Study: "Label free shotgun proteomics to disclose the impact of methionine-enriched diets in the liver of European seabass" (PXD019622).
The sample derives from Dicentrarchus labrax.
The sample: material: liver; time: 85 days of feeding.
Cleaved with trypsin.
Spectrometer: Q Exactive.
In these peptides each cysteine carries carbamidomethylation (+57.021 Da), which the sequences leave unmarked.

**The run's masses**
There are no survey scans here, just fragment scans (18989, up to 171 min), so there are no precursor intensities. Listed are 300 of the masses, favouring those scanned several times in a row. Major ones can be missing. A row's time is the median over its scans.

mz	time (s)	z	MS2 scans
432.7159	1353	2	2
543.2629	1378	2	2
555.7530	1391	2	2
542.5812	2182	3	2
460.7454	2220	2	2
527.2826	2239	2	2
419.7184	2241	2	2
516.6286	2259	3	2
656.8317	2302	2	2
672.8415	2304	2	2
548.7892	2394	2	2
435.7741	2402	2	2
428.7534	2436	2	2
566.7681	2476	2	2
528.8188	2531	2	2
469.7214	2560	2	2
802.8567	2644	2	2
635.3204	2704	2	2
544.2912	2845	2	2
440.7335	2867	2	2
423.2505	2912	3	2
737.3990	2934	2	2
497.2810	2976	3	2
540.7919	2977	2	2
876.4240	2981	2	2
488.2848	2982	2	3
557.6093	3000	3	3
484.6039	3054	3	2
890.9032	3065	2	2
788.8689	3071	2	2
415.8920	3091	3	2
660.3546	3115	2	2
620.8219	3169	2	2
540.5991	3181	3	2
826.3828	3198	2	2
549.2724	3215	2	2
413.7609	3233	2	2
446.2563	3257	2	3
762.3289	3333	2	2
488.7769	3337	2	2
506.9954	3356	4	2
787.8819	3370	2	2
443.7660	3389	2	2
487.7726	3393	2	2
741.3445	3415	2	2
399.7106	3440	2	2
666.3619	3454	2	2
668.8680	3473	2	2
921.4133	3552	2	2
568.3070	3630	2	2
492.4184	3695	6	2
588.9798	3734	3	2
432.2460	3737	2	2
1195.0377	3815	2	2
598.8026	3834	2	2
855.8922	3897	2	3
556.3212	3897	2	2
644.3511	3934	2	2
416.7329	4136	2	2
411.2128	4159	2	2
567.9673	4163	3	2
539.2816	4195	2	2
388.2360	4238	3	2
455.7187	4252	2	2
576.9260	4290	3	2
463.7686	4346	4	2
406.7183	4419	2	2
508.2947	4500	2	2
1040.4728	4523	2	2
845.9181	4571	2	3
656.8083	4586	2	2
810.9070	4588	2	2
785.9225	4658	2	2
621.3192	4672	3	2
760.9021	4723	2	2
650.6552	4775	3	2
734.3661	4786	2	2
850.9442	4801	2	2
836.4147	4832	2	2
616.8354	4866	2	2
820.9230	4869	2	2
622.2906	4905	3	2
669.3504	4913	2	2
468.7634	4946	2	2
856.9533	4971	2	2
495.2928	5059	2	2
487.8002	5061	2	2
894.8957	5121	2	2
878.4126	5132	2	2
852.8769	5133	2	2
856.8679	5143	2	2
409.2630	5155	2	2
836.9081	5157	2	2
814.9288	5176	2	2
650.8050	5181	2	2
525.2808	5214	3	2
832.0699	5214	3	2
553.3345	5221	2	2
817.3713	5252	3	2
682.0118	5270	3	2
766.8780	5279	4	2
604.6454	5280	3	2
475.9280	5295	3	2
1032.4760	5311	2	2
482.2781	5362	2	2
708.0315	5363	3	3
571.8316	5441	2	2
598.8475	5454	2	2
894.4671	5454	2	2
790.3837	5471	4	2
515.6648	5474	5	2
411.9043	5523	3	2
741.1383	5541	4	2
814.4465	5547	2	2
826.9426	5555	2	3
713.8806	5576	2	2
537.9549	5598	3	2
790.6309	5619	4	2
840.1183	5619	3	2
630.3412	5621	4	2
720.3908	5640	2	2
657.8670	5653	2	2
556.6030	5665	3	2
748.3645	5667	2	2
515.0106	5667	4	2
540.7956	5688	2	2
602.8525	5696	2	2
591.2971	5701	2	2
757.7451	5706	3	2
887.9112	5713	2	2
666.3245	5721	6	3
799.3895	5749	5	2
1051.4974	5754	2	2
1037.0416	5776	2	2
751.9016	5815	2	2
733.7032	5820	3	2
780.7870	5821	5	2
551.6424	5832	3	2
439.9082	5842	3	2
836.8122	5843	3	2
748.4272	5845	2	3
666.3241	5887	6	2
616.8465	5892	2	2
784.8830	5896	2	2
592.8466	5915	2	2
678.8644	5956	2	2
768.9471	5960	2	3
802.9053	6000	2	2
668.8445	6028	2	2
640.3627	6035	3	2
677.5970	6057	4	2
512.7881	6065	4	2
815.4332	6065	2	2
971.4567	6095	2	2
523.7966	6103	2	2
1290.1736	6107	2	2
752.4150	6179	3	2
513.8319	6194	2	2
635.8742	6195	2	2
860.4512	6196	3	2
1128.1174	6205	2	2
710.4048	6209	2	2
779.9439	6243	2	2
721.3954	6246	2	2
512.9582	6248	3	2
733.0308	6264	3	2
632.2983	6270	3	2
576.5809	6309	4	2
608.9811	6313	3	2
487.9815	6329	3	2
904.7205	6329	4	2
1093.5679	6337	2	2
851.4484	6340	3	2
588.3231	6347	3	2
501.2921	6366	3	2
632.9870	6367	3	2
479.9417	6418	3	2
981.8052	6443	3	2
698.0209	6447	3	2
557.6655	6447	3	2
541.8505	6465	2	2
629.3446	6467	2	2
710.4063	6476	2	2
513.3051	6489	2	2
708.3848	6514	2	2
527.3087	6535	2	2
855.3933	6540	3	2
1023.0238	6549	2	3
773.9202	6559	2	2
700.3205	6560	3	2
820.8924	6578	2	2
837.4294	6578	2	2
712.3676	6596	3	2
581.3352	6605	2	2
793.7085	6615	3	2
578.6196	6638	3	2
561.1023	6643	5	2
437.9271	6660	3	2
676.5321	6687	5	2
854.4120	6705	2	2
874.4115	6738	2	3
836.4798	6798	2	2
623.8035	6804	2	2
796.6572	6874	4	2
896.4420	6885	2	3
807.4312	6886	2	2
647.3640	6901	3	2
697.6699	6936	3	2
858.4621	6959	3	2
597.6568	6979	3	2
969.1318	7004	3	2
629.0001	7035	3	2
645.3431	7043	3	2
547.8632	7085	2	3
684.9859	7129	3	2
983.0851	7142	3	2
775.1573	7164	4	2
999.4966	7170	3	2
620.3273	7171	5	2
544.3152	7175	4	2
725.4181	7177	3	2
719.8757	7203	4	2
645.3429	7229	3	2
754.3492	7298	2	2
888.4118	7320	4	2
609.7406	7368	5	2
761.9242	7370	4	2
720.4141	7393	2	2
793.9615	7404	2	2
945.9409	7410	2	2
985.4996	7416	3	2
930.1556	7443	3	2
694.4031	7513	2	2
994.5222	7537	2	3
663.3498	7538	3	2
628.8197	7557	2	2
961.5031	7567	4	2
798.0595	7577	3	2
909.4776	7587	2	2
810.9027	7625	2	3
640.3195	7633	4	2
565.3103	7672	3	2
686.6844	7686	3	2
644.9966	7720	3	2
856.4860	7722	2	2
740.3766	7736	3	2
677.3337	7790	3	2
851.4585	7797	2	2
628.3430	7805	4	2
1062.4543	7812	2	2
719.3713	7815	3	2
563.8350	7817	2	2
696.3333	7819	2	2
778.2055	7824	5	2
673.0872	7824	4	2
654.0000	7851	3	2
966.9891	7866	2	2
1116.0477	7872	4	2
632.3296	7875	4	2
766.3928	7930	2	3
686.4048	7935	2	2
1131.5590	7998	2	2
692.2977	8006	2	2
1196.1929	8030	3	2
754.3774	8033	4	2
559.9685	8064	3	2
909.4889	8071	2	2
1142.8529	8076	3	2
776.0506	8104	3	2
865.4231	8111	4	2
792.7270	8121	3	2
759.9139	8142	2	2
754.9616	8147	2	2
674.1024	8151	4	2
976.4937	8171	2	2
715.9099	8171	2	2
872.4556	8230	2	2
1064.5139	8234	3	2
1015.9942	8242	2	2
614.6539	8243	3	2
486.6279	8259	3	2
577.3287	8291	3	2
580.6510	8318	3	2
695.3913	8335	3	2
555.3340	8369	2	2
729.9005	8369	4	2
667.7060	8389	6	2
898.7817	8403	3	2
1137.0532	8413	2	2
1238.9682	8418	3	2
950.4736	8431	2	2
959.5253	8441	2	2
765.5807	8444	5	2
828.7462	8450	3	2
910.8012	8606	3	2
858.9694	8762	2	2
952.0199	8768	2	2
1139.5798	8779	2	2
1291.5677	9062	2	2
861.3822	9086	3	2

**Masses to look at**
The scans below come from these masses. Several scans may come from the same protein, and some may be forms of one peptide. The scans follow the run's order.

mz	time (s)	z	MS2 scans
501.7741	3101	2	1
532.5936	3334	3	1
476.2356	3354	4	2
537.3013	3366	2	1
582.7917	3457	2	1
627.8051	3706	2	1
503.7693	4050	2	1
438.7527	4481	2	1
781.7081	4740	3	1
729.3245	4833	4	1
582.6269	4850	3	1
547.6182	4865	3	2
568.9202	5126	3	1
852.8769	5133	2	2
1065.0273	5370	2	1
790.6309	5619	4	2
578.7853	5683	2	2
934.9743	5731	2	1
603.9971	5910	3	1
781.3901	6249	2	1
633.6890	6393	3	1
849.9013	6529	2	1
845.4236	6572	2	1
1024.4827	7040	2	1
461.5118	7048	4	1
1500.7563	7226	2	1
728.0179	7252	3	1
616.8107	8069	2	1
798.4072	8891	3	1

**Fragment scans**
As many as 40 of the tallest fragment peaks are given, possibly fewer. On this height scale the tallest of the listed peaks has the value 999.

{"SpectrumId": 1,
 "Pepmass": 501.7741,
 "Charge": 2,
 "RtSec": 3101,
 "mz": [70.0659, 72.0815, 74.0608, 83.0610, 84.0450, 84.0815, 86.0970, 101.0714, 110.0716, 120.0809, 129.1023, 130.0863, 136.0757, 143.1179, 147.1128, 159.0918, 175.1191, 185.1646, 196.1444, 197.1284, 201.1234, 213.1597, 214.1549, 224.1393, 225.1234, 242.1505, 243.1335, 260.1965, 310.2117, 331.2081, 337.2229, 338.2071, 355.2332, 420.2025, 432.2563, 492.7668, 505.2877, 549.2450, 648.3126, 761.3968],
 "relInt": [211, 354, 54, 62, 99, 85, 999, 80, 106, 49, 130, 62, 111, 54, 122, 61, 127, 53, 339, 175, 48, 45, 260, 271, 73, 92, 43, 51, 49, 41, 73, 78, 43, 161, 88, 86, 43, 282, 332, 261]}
Interpreted peaks: Imm-V (72.0815); Imm-E-18 (84.0450); Imm-L/I (86.0970); a1 (101.0714); y1 (175.1191); IV-28 internal (185.1646); IV internal (213.1597); a2 (214.1549); b2-18 (224.1393); b2-17 (225.1234); b2 (242.1505); b3-18 (337.2229); b3-17 (338.2071); b3 (355.2332); y3 (420.2025); p-18(2+) (492.7668); y4 (549.2450); y5 (648.3126); y6 (761.3968)
Peptide call: QLIVEMNR
Confidence: high

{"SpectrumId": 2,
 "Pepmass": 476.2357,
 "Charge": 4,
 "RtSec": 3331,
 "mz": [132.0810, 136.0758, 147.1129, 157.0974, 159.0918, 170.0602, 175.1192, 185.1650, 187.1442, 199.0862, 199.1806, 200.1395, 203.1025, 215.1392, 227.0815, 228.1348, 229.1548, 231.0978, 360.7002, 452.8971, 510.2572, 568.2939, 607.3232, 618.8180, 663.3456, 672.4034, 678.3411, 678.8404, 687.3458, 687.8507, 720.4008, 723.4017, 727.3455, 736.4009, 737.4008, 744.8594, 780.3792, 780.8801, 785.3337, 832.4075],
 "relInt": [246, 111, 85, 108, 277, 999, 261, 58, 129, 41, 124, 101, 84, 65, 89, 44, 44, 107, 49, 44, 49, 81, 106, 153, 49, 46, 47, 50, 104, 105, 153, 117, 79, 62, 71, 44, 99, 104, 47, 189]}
Interpreted peaks: Imm-Y (136.0758); Imm-W (159.0918); y1 (175.1192); GVA internal (228.1348); y8(2+) (568.2939); y9(2+) (618.8180); y10-18(2+) (678.3411); y10-17(2+) (678.8404); y10(2+) (687.3458); y10(2+) M+1 (687.8507); y11(2+) (744.8594); y12(2+) (780.3792); y12(2+) M+1 (780.8801); y6 (832.4075)
Peptide call: WGVADHTFRPPYYHR
Confidence: high

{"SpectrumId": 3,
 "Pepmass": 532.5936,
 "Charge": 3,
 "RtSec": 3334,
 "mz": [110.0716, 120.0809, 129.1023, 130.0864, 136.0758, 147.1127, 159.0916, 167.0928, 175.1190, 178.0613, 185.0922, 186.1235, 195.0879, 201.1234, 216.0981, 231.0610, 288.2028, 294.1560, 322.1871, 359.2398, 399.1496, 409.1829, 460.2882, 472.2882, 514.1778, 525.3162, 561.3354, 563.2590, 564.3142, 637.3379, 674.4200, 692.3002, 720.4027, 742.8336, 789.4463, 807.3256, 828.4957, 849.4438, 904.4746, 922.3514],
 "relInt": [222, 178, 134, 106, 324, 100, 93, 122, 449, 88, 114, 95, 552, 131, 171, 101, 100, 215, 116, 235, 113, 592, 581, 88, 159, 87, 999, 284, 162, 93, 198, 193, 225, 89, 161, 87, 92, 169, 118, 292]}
Interpreted peaks: Imm-H (110.0716); a2 (167.0928); y1 (175.1190); b2 (195.0879); DD internal (231.0610); y2 (288.2028); b3 (294.1560); y3 (359.2398); DPGE internal (399.1496); b4 (409.1829); y4 (460.2882); PGEDD internal (514.1778); y5 (561.3354); b6 (563.2590); y6 (674.4200); b7 (692.3002); y7 (789.4463); b8 (807.3256); y8 (904.4746); b9 (922.3514)
Peptide call: GHVDPGEDDLTTALR
Confidence: high

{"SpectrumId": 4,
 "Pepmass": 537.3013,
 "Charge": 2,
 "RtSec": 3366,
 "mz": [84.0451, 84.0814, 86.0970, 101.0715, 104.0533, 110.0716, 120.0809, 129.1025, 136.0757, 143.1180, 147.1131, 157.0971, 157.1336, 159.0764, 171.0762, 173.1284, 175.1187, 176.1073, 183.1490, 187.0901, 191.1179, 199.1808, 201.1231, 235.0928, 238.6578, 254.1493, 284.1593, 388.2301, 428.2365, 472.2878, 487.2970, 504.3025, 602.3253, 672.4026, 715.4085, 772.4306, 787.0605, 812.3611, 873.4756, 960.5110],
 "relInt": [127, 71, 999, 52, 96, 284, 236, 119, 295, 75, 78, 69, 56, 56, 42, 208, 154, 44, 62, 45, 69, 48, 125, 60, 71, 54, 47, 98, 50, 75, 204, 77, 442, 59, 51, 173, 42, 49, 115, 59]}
Interpreted peaks: Imm-L/I (86.0970); TG internal (159.0764); a2 (173.1284); y1 (175.1187); b2 (201.1231); b3-18 (284.1593); y3 (388.2301); y8-18(2+) (428.2365); y4 (487.2970); y5 (602.3253); y6 (715.4085); y7 (772.4306); y8 (873.4756); y9 (960.5110)
Peptide call: LSTGLDVNVR
Confidence: high

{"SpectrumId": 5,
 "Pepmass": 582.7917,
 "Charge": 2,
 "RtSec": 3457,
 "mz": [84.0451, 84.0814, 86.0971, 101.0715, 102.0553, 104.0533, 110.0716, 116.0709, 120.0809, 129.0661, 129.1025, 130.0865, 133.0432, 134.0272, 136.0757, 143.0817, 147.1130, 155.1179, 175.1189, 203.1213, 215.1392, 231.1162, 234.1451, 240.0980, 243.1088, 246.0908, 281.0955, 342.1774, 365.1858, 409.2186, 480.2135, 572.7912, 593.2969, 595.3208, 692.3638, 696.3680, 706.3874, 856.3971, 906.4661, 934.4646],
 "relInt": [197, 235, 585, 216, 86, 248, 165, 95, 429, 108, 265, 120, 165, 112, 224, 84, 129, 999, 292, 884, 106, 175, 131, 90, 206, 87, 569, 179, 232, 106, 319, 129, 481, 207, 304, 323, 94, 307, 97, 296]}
Interpreted peaks: Imm-Q-17 (84.0451); Imm-K-17 (84.0814); Imm-L/I (86.0971); Imm-Q (101.0715); Imm-M (104.0533); y1-18 (129.1025); y1-17 (130.0865); y1 (147.1130); a2 (203.1213); b2 (231.1162); y2 (234.1451); NQV internal (342.1774); y3 (365.1858); y4 (480.2135); y5 (593.2969); y6 (692.3638); y8 (934.4646)
Peptide call: VMNQVLDMSK
Confidence: high

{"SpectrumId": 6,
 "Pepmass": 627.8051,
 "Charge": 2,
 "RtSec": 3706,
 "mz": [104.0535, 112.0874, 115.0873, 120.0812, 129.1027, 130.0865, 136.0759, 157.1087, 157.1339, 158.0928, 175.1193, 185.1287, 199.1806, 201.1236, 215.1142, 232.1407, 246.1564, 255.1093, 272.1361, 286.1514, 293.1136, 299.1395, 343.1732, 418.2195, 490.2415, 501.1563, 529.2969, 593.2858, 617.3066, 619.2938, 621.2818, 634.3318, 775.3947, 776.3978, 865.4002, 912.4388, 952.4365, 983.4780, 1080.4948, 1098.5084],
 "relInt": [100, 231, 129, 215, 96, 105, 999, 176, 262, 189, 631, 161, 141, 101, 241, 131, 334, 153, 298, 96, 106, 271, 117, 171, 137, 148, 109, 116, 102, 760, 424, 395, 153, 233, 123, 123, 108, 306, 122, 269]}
Interpreted peaks: Imm-M (104.0535); Imm-R-17 (112.0874); Imm-F (120.0812); y1-18 (157.1087); y1-17 (158.0928); y1 (175.1193); y2-17 (215.1142); y2 (232.1407); b2-17 (255.1093); b2 (272.1361); y3-17 (286.1514); b3 (343.1732); b4 (490.2415); a5 (593.2858); y6-17 (617.3066); p-17(2+) (619.2938); b5 (621.2818); y6 (634.3318); b7 (865.4002); y8 (912.4388); b8 (952.4365); y9 (983.4780); b10 (1080.4948); y10 (1098.5084)
Peptide call: RDAFMPFSAGR
Confidence: high

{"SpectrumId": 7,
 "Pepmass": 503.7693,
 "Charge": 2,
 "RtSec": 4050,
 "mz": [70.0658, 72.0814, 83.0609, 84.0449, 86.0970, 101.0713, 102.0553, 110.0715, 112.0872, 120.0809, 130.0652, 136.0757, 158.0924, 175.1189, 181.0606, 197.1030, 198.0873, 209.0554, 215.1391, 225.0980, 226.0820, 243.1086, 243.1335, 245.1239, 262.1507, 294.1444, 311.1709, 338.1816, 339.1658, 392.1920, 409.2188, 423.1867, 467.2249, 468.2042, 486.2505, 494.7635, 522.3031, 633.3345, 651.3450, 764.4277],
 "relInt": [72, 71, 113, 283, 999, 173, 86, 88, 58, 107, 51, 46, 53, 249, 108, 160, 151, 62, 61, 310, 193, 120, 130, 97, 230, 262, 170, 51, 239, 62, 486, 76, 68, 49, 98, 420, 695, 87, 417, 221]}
Interpreted peaks: Imm-E-18 (84.0449); Imm-L/I (86.0970); a1 (101.0713); Imm-E (102.0553); Imm-R-17 (112.0872); Imm-F (120.0809); y1-17 (158.0924); y1 (175.1189); LE-28 internal (215.1391); b2-18 (225.0980); b2-17 (226.0820); b2 (243.1086); LE internal (243.1335); y2-17 (245.1239); y2 (262.1507); b3-18 (338.1816); b3-17 (339.1658); y3-17 (392.1920); y3 (409.2188); b4-18 (467.2249); b4-17 (468.2042); p-18(2+) (494.7635); y4 (522.3031); y5-18 (633.3345); y5 (651.3450); y6 (764.4277)
Peptide call: QNLELFSR
Confidence: high

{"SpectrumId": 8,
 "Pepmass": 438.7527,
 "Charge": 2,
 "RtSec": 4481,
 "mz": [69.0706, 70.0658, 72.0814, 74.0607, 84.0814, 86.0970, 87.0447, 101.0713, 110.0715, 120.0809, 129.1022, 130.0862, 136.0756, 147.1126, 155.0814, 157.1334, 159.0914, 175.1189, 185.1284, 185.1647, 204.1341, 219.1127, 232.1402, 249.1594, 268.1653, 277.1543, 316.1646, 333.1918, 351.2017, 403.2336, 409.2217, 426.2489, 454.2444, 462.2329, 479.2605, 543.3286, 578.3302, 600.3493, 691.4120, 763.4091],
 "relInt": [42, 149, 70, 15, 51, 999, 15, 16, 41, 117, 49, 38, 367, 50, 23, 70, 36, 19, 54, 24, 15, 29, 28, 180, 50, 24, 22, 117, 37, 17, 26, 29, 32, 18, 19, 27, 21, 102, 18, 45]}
Interpreted peaks: Imm-P (70.0658); Imm-K-17 (84.0814); Imm-L/I (86.0970); y1-18 (129.1022); y1-17 (130.0862); Imm-Y (136.0756); y1 (147.1126); GP internal (155.0814); Imm-W (159.0914); a2 (249.1594); GPL internal (268.1653); b2 (277.1543); b3-18 (316.1646); y2 (333.1918); GPLW internal (454.2444); y4 (543.3286); y5 (600.3493); y6 (763.4091)
Peptide call: IYGPLWK
Confidence: high
Likely also present: LALVQFGK (2+), giving b2 (185.1284); y2 (204.1341); y3 (351.2017); y4 (479.2605); y5 (578.3302); y6 (691.4120)

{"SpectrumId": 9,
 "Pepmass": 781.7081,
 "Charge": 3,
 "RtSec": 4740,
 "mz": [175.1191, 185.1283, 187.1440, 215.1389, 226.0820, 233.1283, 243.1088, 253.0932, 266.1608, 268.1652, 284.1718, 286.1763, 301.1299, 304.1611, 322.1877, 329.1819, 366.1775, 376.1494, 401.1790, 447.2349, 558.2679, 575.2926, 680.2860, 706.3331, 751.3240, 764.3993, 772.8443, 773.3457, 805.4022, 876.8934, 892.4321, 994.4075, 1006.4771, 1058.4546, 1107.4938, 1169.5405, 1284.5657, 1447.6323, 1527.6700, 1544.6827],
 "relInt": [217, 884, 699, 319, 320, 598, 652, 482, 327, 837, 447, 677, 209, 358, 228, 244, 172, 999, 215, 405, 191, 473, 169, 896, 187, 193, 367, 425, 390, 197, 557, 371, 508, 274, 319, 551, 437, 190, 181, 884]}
Interpreted peaks: b2 (185.1283); TL-28 internal (187.1440); TL internal (215.1389); NQ internal (243.1088); y2-18 (266.1608); b3-18 (268.1652); y2 (284.1718); b3 (286.1763); YH internal (301.1299); TLN internal (329.1819); PYD internal (376.1494); NQGT internal (401.1790); y3 (447.2349); y4-17 (558.2679); y4 (575.2926); y5 (706.3331); y12(2+) (772.8443); y12(2+) M+1 (773.3457); y6 (805.4022); y7 (892.4321); y8 (1006.4771); y9 (1169.5405); y10 (1284.5657); y11 (1447.6323); y12-17 (1527.6700); y12 (1544.6827)
Peptide call: IATLNQGTPYDYNSVMQYHK
Confidence: high

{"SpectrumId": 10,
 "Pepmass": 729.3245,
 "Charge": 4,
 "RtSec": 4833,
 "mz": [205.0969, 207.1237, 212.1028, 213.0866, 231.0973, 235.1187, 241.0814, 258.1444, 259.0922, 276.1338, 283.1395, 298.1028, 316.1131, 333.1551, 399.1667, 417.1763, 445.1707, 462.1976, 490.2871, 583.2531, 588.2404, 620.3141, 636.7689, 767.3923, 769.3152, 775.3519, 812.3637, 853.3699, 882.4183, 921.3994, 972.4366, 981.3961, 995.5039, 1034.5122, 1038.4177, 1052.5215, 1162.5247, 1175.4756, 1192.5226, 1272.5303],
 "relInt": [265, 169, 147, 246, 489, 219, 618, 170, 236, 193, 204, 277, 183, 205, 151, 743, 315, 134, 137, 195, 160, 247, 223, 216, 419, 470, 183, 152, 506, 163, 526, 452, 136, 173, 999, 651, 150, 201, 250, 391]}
Interpreted peaks: GF internal (205.0969); PH-28 internal (207.1237); PGG internal (212.1028); PD internal (213.0866); a2 (231.0973); PH internal (235.1187); b2-18 (241.0814); y2-18 (258.1444); b2 (259.0922); FQ internal (276.1338); QPG internal (283.1395); b3-18 (298.1028); b3 (316.1131); GFQ internal (333.1551); b4-18 (445.1707); EGFQ internal (462.1976); y4 (583.2531); y10(2+) (588.2404); y11(2+) (636.7689); y6 (769.3152); y22(3+) (775.3519); y16(2+) (921.3994); y8 (981.3961); y9 (1038.4177); y22(2+) (1162.5247); y10 (1175.4756); y11 (1272.5303)
Peptide call: EEGFQPGGASLHSIMTPHGPDGECFEK
Confidence: fairly high

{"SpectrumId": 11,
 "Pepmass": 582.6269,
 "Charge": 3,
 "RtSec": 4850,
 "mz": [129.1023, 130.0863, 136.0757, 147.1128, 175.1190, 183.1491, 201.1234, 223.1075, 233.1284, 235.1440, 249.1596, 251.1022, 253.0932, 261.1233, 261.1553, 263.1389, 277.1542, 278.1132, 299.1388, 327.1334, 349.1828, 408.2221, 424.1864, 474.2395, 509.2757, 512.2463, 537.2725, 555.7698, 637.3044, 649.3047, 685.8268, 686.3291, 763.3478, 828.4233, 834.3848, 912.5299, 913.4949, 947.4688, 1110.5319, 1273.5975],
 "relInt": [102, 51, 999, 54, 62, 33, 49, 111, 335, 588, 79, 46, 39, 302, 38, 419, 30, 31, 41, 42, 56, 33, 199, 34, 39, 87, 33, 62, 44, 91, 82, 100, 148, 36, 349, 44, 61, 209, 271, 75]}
Interpreted peaks: Imm-Y (136.0757); y1 (175.1190); YS-28 internal (223.1075); PY-28 internal (233.1284); a2 (235.1440); YI-28 internal (249.1596); YS internal (251.1022); PY internal (261.1233); b2 (263.1389); YI internal (277.1542); YY-28 internal (299.1388); YY internal (327.1334); y3 (349.1828); PYY internal (424.1864); y8(2+) (474.2395); y4 (512.2463); YIPY internal (537.2725); y9(2+) (555.7698); y10(2+) (637.3044); y5 (649.3047); y11(2+) (685.8268); y11(2+) M+1 (686.3291); y6 (763.3478); y7 (834.3848); y8 (947.4688); y9 (1110.5319); y10 (1273.5975)
Peptide call: VYIPYYIANHYSSR
Confidence: high

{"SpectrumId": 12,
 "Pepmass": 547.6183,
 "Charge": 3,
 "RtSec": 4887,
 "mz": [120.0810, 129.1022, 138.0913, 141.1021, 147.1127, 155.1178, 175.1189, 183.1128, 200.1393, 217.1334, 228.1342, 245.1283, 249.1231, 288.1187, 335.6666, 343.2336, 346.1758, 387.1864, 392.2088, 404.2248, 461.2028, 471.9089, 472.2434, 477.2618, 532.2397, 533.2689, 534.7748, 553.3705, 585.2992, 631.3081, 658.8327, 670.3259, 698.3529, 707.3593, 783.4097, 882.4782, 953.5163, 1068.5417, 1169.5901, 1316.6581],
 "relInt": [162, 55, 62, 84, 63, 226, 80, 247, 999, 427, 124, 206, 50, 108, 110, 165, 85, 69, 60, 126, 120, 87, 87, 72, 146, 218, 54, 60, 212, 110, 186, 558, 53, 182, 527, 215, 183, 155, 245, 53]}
Interpreted peaks: Imm-F (120.0810); y1 (175.1189); a2 (200.1393); PF-28 internal (217.1334); b2 (228.1342); PF internal (245.1283); FT internal (249.1231); TDA internal (288.1187); y5(2+) (335.6666); PFT internal (346.1758); TDAV internal (387.1864); y6(2+) (392.2088); y3 (404.2248); PFTD internal (461.2028); y12(3+) (471.9089); y12(3+) M+1 (472.2434); y8(2+) (477.2618); PFTDA internal (532.2397); y4 (533.2689); y9(2+) (534.7748); y10(2+) (585.2992); PFTDAV internal (631.3081); y11(2+) (658.8327); y5 (670.3259); y12-18(2+) (698.3529); y12(2+) (707.3593); y6 (783.4097); y7 (882.4782); y8 (953.5163); y9 (1068.5417); y10 (1169.5901); y11 (1316.6581)
Peptide call: NLPFTDAVIHETQR
Confidence: high

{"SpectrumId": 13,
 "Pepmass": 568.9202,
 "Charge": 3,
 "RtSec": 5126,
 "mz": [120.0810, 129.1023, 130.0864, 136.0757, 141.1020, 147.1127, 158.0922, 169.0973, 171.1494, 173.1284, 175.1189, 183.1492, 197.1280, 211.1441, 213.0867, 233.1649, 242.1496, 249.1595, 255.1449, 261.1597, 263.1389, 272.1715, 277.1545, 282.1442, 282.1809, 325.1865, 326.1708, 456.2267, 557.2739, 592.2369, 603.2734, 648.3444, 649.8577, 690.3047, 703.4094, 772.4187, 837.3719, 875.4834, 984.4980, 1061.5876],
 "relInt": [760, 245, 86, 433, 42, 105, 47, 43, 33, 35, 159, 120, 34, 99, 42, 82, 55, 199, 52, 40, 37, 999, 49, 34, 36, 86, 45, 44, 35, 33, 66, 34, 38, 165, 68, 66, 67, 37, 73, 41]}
Interpreted peaks: Imm-F (120.0810); Imm-Y (136.0757); y1-17 (158.0922); y1 (175.1189); DP internal (213.0867); a2 (249.1595); y2-17 (255.1449); y2 (272.1715); b2 (277.1545); y5 (603.2734); y6 (690.3047); y7 (837.3719)
Peptide call: YLSGFGNEFSSEDPR
Confidence: fairly high

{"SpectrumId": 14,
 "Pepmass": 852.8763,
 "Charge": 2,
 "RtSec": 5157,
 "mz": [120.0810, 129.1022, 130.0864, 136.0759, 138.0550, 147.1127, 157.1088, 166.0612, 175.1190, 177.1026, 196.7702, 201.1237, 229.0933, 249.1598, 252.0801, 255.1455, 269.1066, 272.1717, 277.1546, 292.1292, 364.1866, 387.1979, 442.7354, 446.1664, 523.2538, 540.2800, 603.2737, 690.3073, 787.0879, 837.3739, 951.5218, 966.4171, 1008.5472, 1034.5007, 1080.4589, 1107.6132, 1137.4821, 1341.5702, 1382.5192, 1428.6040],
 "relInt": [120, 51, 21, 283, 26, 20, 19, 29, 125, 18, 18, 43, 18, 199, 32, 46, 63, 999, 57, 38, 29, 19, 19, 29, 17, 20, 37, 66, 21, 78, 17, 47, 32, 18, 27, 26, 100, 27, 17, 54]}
The same neutral mass as scan 13, at another charge. Shared peaks include that scan's b2, y1, y2, y5, y6 and y7.
Interpreted peaks: Imm-F (120.0810); Imm-Y (136.0759); y1-18 (157.1088); y1 (175.1190); LS internal (201.1237); a2 (249.1598); y2-17 (255.1455); y2 (272.1717); b2 (277.1546); SGF internal (292.1292); b3 (364.1866); y3 (387.1979); y5 (603.2737); y6 (690.3073); y7 (837.3739); y8 (966.4171); y9 (1080.4589); y10 (1137.4821); y12 (1341.5702); y13 (1428.6040)
Peptide call: YLSGFGNEFSSEDPR
Confidence: high

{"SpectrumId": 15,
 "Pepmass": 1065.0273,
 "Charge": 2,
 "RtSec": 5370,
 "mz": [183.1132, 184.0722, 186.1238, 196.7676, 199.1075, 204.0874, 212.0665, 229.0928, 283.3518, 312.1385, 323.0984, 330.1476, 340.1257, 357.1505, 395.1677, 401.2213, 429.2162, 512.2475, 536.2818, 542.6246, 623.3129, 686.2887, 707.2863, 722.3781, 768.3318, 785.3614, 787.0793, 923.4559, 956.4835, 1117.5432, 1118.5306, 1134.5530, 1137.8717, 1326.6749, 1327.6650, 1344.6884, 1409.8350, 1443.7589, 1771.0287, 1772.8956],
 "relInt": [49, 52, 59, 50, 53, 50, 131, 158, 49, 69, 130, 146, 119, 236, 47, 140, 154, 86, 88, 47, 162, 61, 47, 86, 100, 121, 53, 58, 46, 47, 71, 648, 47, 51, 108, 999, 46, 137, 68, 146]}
Interpreted peaks: PT internal (199.1075); b2-17 (212.0665); b2 (229.0928); PTM-18 internal (312.1385); PTM internal (330.1476); b3-17 (340.1257); b3 (357.1505); PTMV internal (429.2162); PNSNV internal (512.2475); y5 (536.2818); y6 (623.3129); b6 (686.2887); y7 (722.3781); b7-17 (768.3318); b7 (785.3614); y9 (923.4559); y11 (1134.5530); y13-18 (1326.6749); y13-17 (1327.6650); y13 (1344.6884); y14 (1443.7589); y17 (1772.8956)
Peptide call: NNQPTMVPIPNSNVSFGNAK
Confidence: fairly high

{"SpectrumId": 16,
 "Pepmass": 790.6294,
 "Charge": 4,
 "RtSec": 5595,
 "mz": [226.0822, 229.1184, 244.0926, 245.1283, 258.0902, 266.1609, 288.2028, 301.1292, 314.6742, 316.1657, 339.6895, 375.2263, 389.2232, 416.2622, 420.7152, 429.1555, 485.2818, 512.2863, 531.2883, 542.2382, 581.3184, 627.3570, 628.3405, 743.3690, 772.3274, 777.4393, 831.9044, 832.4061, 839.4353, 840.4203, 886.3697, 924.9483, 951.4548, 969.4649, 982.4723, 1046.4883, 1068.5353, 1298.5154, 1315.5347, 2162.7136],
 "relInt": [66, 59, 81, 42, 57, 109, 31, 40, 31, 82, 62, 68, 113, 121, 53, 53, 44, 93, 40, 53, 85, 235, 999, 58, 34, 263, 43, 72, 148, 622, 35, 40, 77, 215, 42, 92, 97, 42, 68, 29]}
Interpreted peaks: EN-18 internal (226.0822); EV internal (229.1184); EN internal (244.0926); PF internal (245.1283); PC internal (258.0902); b2 (266.1609); y2 (288.2028); NW internal (301.1292); y5(2+) (314.6742); PFA internal (316.1657); b6(2+) (339.6895); b7(2+) (389.2232); y3 (416.2622); y7(2+) (420.7152); PCGN internal (429.1555); PFAPV internal (512.2863); y4 (531.2883); PCGNL internal (542.2382); b5 (581.3184); y5 (628.3405); y6 (743.3690); b7 (777.4393); b15(2+) (831.9044); b15(2+) M+1 (832.4061); y7 (840.4203); b16(2+) (924.9483); y8-18 (951.4548); y8 (969.4649); b18(2+) (1046.4883); y9 (1068.5353)
Peptide call: HKPFAPVPCGNLTENWNEVEPDPN[Deamidated]QLR
Confidence: high

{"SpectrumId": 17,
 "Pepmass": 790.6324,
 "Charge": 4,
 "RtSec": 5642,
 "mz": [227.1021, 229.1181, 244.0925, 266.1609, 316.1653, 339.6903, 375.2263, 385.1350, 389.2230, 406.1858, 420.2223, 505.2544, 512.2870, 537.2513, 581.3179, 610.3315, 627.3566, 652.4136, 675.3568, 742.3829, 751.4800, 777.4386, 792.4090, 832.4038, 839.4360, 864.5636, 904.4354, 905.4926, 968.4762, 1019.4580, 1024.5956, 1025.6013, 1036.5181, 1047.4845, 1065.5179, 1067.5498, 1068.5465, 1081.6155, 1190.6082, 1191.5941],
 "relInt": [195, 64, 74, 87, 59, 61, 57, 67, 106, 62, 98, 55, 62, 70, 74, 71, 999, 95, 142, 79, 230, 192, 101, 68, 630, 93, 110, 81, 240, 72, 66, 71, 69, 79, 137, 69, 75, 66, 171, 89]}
Interpreted peaks: EP internal (227.1021); EV internal (229.1181); EN internal (244.0925); b2 (266.1609); PFA internal (316.1653); b6(2+) (339.6903); b7(2+) (389.2230); y7(2+) (420.2223); PFAPV internal (512.2870); b5 (581.3179); y5-17 (610.3315); y5 (627.3566); y6 (742.3829); b7 (777.4386); y7 (839.4360); y8 (968.4762); y9 (1067.5498); y9 M+1 (1068.5465)
Peptide call: HKPFAPVPCGNLTENWNEVEPDPNQLR at M+1
Confidence: very low
Other candidates: HKPFAPVPCGNLTEN[Deamidated]WNEVEPDPNQLR (very low); HKPFAPVPCGN[Deamidated]LTENWNEVEPDPNQLR (very low); HKPFAPVPCGNLTENWN[Deamidated]EVEPDPNQLR (very low)

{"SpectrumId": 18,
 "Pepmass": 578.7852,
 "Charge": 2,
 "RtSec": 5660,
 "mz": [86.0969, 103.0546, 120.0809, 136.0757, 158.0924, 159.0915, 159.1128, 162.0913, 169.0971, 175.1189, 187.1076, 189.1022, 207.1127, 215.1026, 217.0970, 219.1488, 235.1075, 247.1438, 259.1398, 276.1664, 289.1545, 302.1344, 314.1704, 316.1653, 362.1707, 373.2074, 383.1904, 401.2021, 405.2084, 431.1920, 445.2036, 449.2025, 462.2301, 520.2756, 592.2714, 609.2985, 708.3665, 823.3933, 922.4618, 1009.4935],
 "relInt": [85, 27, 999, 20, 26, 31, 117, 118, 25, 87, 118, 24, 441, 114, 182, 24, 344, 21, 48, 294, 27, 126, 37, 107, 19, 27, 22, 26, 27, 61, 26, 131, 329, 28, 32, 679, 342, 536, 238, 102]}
Interpreted peaks: Imm-F (120.0809); y1-17 (158.0924); SV-28 internal (159.1128); SV-18 internal (169.0971); y1 (175.1189); SV internal (187.1076); a2 (207.1127); VD internal (215.1026); b2-18 (217.0970); VF-28 internal (219.1488); b2 (235.1075); VF internal (247.1438); y2-17 (259.1398); y2 (276.1664); SVD internal (302.1344); VDV internal (314.1704); b3-18 (316.1653); DVF internal (362.1707); SVDV internal (401.2021); y3 (405.2084); b4-18 (431.1920); y4-17 (445.2036); b4 (449.2025); y4 (462.2301); y5-17 (592.2714); y5 (609.2985); y6 (708.3665); y7 (823.3933); y8 (922.4618); y9 (1009.4935)
Peptide call: FSVDVFGETR
Confidence: high

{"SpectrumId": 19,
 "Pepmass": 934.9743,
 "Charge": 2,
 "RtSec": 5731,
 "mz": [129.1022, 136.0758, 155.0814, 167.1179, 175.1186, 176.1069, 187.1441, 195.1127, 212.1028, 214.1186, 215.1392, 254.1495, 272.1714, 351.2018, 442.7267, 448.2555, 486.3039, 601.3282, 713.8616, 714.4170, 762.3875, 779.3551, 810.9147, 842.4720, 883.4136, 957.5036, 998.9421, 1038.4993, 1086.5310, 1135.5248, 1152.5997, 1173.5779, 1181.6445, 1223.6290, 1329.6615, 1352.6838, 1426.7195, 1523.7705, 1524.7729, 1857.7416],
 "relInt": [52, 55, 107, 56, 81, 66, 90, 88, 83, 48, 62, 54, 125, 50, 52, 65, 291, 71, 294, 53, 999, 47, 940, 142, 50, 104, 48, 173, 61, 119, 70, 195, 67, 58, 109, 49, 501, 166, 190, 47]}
Interpreted peaks: PG internal (155.0814); PP-28 internal (167.1179); y1 (175.1186); LT-28 internal (187.1441); PP internal (195.1127); LT internal (215.1392); PGV internal (254.1495); y2 (272.1714); PPGV internal (351.2018); PPPGV internal (448.2555); y4 (486.3039); y5 (601.3282); y13(2+) (713.8616); y6 (714.4170); y14(2+) (762.3875); y15(2+) (810.9147); y7 (842.4720); y8 (957.5036); y10 (1173.5779); y12 (1329.6615); y13 (1426.7195); y14 (1523.7705); y14 M+1 (1524.7729)
Peptide call: FTPPPGVSEDQLDLTPR
Confidence: high

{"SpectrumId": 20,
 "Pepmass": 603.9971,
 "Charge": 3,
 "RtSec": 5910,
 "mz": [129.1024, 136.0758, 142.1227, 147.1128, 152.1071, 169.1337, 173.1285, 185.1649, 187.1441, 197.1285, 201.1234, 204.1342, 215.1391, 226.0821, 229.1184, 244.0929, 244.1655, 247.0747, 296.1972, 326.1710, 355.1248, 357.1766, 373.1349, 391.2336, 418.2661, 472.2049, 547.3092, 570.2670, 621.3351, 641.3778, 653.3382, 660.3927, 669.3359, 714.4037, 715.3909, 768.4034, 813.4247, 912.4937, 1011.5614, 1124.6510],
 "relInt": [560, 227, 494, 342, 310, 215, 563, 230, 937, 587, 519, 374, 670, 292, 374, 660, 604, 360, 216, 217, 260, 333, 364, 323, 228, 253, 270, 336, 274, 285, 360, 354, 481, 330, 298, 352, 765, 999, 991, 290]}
Interpreted peaks: y1-18 (129.1024); y1 (147.1128); TV-28 internal (173.1285); a2 (187.1441); b2-18 (197.1285); TV internal (201.1234); b2 (215.1391); EN-18 internal (226.0821); VE internal (229.1184); EN internal (244.0929); y2 (244.1655); b3-18 (296.1972); ENE-18 internal (355.1248); NEI internal (357.1766); ENE internal (373.1349); y3 (391.2336); VENE internal (472.2049); y5 (641.3778); y7 (813.4247); y8 (912.4937); y9 (1011.5614); y10 (1124.6510)
Peptide call: LTVENEIVVGDHLFPK
Confidence: high

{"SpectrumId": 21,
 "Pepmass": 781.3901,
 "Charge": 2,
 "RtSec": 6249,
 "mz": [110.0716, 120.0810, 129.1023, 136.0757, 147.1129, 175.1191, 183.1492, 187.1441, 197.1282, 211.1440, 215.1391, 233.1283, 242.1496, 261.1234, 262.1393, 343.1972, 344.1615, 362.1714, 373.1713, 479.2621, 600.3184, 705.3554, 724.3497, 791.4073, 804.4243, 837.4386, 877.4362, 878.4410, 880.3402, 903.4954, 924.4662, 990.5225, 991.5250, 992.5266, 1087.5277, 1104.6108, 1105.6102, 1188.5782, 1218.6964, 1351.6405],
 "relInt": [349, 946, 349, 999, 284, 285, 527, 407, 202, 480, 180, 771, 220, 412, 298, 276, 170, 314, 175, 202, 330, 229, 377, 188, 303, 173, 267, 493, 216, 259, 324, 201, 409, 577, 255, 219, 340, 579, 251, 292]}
Interpreted peaks: Imm-F (120.0810); y1-18 (129.1023); Imm-Y (136.0757); y1 (147.1129); a2 (183.1492); b2 (211.1440); PY-28 internal (233.1283); PY internal (261.1234); y2 (262.1393); PYT-18 internal (344.1615); PYT internal (362.1714); y3-18 (373.1713); y6 (724.3497); y7 (837.4386); y8 (924.4662); y9 (1087.5277); y10 (1188.5782); y11 (1351.6405)
Peptide call: IPYTYSISFVEDK
Confidence: high

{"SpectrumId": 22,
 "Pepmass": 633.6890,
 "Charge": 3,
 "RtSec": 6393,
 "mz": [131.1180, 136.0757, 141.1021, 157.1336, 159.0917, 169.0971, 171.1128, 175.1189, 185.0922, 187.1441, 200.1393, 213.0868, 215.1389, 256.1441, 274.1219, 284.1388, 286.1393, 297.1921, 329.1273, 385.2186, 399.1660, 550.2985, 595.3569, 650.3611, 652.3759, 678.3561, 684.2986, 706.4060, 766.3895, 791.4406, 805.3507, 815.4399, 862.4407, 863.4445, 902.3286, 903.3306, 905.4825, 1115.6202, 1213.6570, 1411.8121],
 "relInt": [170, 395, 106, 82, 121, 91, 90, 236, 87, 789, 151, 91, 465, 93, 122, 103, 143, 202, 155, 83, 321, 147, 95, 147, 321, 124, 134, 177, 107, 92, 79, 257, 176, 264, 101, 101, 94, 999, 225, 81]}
Interpreted peaks: PA-28 internal (141.1021); PA internal (169.0971); y1 (175.1189); a2 (187.1441); AK internal (200.1393); b2 (215.1389); LC internal (274.1219); PAK internal (297.1921); CPA internal (329.1273); y3-18 (385.2186); y4 (550.2985); y5 (678.3561); y12(2+) (706.4060); y6 (791.4406); y7 (905.4825); y9 (1115.6202); y12 (1411.8121)
Peptide call: TLLCPAKPINLQFLDR
Confidence: high
Likely also present: IGDPWDPSTLYGPLHTK (3+), giving b2 (171.1128); b3 (286.1393); y5 (595.3569); y6 (652.3759); b6 (684.2986); y7 (815.4399); y11 (1213.6570)

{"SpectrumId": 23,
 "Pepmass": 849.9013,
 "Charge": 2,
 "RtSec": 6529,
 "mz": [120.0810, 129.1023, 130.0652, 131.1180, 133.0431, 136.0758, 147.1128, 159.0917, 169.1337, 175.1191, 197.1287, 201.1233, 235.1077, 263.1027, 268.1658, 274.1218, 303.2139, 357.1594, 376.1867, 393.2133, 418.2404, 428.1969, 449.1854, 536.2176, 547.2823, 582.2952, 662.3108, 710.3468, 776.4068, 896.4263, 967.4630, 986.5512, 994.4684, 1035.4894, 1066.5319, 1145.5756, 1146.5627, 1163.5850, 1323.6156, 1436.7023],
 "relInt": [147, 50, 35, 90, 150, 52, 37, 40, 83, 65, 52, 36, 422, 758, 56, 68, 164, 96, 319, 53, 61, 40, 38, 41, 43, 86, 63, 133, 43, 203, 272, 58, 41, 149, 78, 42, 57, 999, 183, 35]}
Interpreted peaks: Imm-F (120.0810); y1-18 (129.1023); Imm-C(cam) (133.0431); Imm-Y (136.0758); y1 (147.1128); Imm-W (159.0917); PV-28 internal (169.1337); PV internal (197.1287); a2 (235.1077); b2 (263.1027); PVA internal (268.1658); LC internal (274.1218); y2 (303.2139); CPV internal (357.1594); b3 (376.1867); y3 (418.2404); CPVA internal (428.1969); b4 (536.2176); y4 (547.2823); y9(2+) (582.2952); y10(2+) (662.3108); y5 (710.3468); y6 (896.4263); y7 (967.4630); y8 (1066.5319); y9-18 (1145.5756); y9-17 (1146.5627); y9 (1163.5850); y10 (1323.6156); y11 (1436.7023)
Peptide call: DFLCPVAWYEDRK
Confidence: high

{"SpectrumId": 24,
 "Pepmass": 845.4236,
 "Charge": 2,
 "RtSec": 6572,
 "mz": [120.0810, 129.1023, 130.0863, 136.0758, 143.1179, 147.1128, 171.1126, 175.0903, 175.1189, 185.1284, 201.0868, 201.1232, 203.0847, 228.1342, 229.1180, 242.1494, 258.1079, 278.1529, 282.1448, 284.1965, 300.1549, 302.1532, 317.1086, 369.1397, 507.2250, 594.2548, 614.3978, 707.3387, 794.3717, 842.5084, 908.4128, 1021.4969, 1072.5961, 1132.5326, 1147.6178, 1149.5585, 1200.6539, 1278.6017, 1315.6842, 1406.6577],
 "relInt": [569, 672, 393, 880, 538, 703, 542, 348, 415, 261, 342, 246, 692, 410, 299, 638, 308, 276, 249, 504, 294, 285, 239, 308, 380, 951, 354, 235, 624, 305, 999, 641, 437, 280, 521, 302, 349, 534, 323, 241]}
Interpreted peaks: y1-18 (129.1023); y1-17 (130.0863); a2 (143.1179); y1 (147.1128); b2 (171.1126); SL internal (201.1232); LN internal (228.1342); IQ internal (242.1494); QE internal (258.1079); y2 (278.1529); b3 (284.1965); SND internal (317.1086); y4 (507.2250); y5 (594.2548); y6 (707.3387); y7 (794.3717); y8 (908.4128); y9 (1021.4969); y10-17 (1132.5326); y10 (1149.5585); y11 (1278.6017); y12 (1406.6577)
Peptide call: GLIQEQLNSLSNDMK
Confidence: high

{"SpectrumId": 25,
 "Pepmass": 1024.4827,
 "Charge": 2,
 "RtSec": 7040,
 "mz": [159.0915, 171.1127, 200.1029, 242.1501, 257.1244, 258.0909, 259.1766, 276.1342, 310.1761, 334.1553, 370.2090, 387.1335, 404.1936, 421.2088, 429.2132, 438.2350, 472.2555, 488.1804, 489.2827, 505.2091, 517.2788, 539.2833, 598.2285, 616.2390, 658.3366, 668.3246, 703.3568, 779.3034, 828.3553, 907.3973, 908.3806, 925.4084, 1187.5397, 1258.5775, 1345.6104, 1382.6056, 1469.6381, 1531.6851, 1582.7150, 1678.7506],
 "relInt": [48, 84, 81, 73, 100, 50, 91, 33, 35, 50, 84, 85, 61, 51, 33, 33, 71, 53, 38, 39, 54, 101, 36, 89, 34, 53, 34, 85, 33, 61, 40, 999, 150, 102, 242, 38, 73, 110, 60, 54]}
Interpreted peaks: Imm-W (159.0915); b2 (171.1127); AQ internal (200.1029); b3 (242.1501); GAQ internal (257.1244); PC internal (258.0909); QF internal (276.1342); y2 (310.1761); FW internal (334.1553); b4 (370.2090); PCE internal (387.1335); GAQF internal (404.1936); y3-17 (421.2088); y3 (438.2350); PCET internal (488.1804); a5 (489.2827); b5 (517.2788); y4 (539.2833); PCETQ internal (616.2390); y5 (668.3246); b6 (703.3568); PCETQY internal (779.3034); y6 (828.3553); y7-18 (907.3973); y7-17 (908.3806); y7 (925.4084); y9 (1187.5397); y10 (1258.5775); y11 (1345.6104); y12 (1531.6851); y13 (1678.7506)
Peptide call: LGAQFWSAYVPCETQYK
Confidence: high

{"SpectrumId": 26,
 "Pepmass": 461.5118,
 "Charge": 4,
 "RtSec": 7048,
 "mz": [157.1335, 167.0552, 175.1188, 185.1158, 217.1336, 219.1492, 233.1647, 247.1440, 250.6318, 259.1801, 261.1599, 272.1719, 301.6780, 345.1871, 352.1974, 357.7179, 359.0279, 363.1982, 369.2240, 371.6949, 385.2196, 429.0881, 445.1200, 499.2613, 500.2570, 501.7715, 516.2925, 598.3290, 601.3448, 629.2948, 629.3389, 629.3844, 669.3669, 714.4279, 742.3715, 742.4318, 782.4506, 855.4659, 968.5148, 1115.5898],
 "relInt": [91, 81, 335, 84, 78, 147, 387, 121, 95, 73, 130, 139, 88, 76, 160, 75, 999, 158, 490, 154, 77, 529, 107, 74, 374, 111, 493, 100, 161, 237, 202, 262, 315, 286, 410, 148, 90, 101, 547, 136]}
Interpreted peaks: y1 (175.1188); y3(2+) (185.1158); y2 (272.1719); b3 (345.1871); y3-17 (352.1974); y3 (369.2240); b5 (499.2613); y4 (516.2925); b6 (598.3290); b7 (669.3669); b8 (782.4506); b10 (968.5148); b11 (1115.5898)
Peptide call: STRPGVAIADFVIFPPR
Confidence: high

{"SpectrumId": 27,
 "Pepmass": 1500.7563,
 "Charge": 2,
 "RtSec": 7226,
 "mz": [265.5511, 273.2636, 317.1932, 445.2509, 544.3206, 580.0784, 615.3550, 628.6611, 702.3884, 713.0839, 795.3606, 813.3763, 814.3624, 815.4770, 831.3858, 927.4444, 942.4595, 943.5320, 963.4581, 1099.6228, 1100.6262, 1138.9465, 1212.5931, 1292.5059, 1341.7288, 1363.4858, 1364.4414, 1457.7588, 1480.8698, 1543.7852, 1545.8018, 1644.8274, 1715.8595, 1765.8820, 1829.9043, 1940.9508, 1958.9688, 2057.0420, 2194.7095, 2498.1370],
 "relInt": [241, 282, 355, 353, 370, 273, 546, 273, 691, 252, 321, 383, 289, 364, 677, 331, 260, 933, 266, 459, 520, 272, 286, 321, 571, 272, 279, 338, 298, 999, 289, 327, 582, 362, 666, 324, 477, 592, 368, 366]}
Interpreted peaks: y3 (317.1932); y4 (445.2509); y5 (544.3206); y6 (615.3550); y7 (702.3884); b8-18 (813.3763); b8-17 (814.3624); y8 (815.4770); b8 (831.3858); b9-17 (927.4444); y9 (943.5320); y11 (1099.6228); y11 M+1 (1100.6262); y13 (1341.7288); y15 (1543.7852); y16 (1644.8274); y17 (1715.8595); y18 (1829.9043); y19-17 (1940.9508); y20 (2057.0420)
Peptide call: SQNTSLEAIVQNATSDNQGVQLSAVQAAR
Confidence: high

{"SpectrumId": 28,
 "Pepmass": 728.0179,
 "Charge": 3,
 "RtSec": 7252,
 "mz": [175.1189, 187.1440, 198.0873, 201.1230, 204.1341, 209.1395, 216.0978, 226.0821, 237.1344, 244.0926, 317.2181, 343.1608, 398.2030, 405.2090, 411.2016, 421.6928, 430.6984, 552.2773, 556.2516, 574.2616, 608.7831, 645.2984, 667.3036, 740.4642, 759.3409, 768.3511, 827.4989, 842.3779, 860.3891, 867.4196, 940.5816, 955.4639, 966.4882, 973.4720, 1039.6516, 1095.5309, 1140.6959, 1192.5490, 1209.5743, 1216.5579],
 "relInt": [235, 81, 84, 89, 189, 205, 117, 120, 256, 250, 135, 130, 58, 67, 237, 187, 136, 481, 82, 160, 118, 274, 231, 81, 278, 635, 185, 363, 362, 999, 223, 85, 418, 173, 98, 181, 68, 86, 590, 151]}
Interpreted peaks: y1 (175.1189); NT-18 internal (198.0873); VT internal (201.1230); a2 (209.1395); NT internal (216.0978); NE-18 internal (226.0821); b2 (237.1344); NE internal (244.0926); NEV internal (343.1608); y3 (405.2090); b4 (411.2016); b8-18(2+) (421.6928); b8(2+) (430.6984); y4 (552.2773); b5-18 (556.2516); b5 (574.2616); b11(2+) (608.7831); b6 (645.2984); y5 (667.3036); b7 (759.3409); y6 (768.3511); b8-18 (842.3779); b8 (860.3891); y7 (867.4196); b9-18 (955.4639); y8 (966.4882); b9 (973.4720); y9 (1095.5309); y10-17 (1192.5490); y10 (1209.5743); b11 (1216.5579)
Peptide call: HVSSYANTINEVVTDFTER
Confidence: high

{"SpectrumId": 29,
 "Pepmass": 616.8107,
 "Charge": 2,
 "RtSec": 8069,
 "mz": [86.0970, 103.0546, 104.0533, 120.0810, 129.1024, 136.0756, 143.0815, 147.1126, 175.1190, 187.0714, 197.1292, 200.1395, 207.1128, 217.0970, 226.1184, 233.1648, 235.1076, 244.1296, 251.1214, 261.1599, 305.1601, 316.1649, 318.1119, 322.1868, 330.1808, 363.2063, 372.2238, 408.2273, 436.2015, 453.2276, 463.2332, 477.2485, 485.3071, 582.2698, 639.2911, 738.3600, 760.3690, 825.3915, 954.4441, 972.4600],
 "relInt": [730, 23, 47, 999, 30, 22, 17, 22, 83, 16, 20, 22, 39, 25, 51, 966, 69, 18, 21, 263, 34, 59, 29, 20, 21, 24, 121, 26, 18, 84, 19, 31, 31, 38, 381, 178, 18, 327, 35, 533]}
Interpreted peaks: Imm-L/I (86.0970); Imm-M (104.0533); Imm-F (120.0810); y1 (175.1190); GE internal (187.0714); FS-28 internal (207.1128); FS-18 internal (217.0970); SVG-18 internal (226.1184); a2 (233.1648); FS internal (235.1076); SVG internal (244.1296); b2 (261.1599); y2-17 (305.1601); GEM internal (318.1119); y2 (322.1868); b3 (408.2273); y3-17 (436.2015); y3 (453.2276); b4-18 (477.2485); y4 (582.2698); y5 (639.2911); y6 (738.3600); y7 (825.3915); y8-18 (954.4441); y8 (972.4600)
Peptide call: FIFSVGEMFR
Confidence: high

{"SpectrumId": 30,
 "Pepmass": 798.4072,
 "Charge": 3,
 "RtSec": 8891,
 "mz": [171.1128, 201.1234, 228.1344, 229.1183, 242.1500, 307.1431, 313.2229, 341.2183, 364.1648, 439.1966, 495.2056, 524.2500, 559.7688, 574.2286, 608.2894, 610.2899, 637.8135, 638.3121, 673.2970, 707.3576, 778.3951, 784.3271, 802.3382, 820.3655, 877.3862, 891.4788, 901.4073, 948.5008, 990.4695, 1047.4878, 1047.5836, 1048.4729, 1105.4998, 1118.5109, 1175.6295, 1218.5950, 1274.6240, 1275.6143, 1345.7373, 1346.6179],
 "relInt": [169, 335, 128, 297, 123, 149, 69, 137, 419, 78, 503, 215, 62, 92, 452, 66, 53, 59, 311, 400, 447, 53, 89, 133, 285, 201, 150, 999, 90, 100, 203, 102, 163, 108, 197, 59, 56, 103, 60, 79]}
Interpreted peaks: AV internal (171.1128); a2 (201.1234); GLG internal (228.1344); b2 (229.1183); LGA internal (242.1500); y2 (307.1431); LGAV internal (341.2183); y3 (364.1648); y4 (495.2056); PGSTCA internal (574.2286); y5 (608.2894); y6 (707.3576); y7 (778.3951); b8-18 (784.3271); b8 (802.3382); y8 (891.4788); b9 (901.4073); y9 (948.5008); b10 (1048.4729); b11 (1105.4998); y12 (1175.6295); b13 (1275.6143); y14 (1345.7373)
Peptide call: VEPGSTCAVFGLGAVGLAVIMGCK
Confidence: high

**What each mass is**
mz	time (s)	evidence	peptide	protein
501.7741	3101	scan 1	QLIVEMNR	dpep1
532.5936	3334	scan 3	GHVDPGEDDLTTALR	Bis(5'-nucleosyl)-tetraphosphatase [asymmetrical] (A0A8P4KM82)
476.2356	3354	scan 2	WGVADHTFRPPYYHR	HGD
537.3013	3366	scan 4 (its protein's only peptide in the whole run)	LSTGLDVNVR	mindy1 (rests on one peptide)
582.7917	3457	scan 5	VMNQVLDMSK	dpep1
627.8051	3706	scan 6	RDAFMPFSAGR	Cytochrome P450 2K1 (A0A8C4HX89)
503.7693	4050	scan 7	QNLELFSR	Cytochrome P450 2K1 (A0A8C4HX89)
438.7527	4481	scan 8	IYGPLWK	Cytochrome P450 family 27 subfamily A member 3 (A0A8C4FEL1)
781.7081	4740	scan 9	IATLNQGTPYDYNSVMQYHK	Metalloendopeptidase (A0A8C4HQH0)
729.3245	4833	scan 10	EEGFQPGGASLHSIMTPHGPDGECFEK	HGD
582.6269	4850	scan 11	VYIPYYIANHYSSR	a variant or close relative of Metalloendopeptidase (A0A8C4HQH0)
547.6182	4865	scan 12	NLPFTDAVIHETQR	Cytochrome P450 2K1 (A0A8C4HX89)
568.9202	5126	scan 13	YLSGFGNEFSSEDPR	HGD
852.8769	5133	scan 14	YLSGFGNEFSSEDPR	HGD
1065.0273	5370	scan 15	NNQPTMVPIPNSNVSFGNAK	Metalloendopeptidase (A0A8C4HQH0)
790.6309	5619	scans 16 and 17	HKPFAPVPCGNLTENWNEVEPDPN[Deamidated]QLR	HGD
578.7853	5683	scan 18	FSVDVFGETR	HGD
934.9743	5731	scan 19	FTPPPGVSEDQLDLTPR	Cytochrome P450 2K1 (A0A8C4HX89)
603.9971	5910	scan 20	LTVENEIVVGDHLFPK	Cytochrome P450 family 27 subfamily A member 3 (A0A8C4FEL1)
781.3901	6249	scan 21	IPYTYSISFVEDK	tm9sf2
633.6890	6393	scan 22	TLLCPAKPINLQFLDR	Cytochrome P450 family 27 subfamily A member 3 (A0A8C4FEL1)
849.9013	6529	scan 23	DFLCPVAWYEDRK	HGD
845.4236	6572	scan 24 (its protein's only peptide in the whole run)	GLIQEQLNSLSNDMK	wdr11 (rests on one peptide)
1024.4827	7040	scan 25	LGAQFWSAYVPCETQYK	dpep1
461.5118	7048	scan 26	STRPGVAIADFVIFPPR	HGD
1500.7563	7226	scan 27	SQNTSLEAIVQNATSDNQGVQLSAVQAAR	Importin subunit alpha (A0A8P4G1M5)
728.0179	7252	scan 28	HVSSYANTINEVVTDFTER	Cytochrome P450 family 27 subfamily A member 3 (A0A8C4FEL1)
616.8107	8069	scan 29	FIFSVGEMFR	Cytochrome P450 family 27 subfamily A member 3 (A0A8C4FEL1)
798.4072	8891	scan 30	VEPGSTCAVFGLGAVGLAVIMGCK	S-(hydroxymethyl)glutathione dehydrogenase (A0A8C4IBH8)

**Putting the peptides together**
- Scans 1, 5 and 25: 3 peptides of Dipeptidase (dpep1, A0A8C4I3W5). These scans cover residues 82-98, 204-211 and 225-234 of its 420 residues.
- Scans 2, 10, 13, 14, 16, 17, 18, 23 and 26: 7 peptides of Homogentisate 1,2-dioxygenase (HGD, E6ZIJ5). These scans cover residues 6-20, 70-96, 188-197, 226-238, 305-336 and 354-380 of its 443 residues.
- Scans 6, 7, 12 and 19: 4 peptides of Cytochrome P450 2K1 (A0A8C4HX89). These scans cover residues 255-262, 357-370, 435-445 and 471-487 of its 504 residues.
- Scans 8, 20, 22, 28 and 29: 5 peptides of Cytochrome P450 family 27 subfamily A member 3 (A0A8C4FEL1). These scans cover residues 132-138, 211-229, 281-290, 444-459 and 550-565 of its 580 residues.
- Scans 9, 11 and 15: 3 peptides of Metalloendopeptidase (A0A8C4HQH0) or of its close relatives.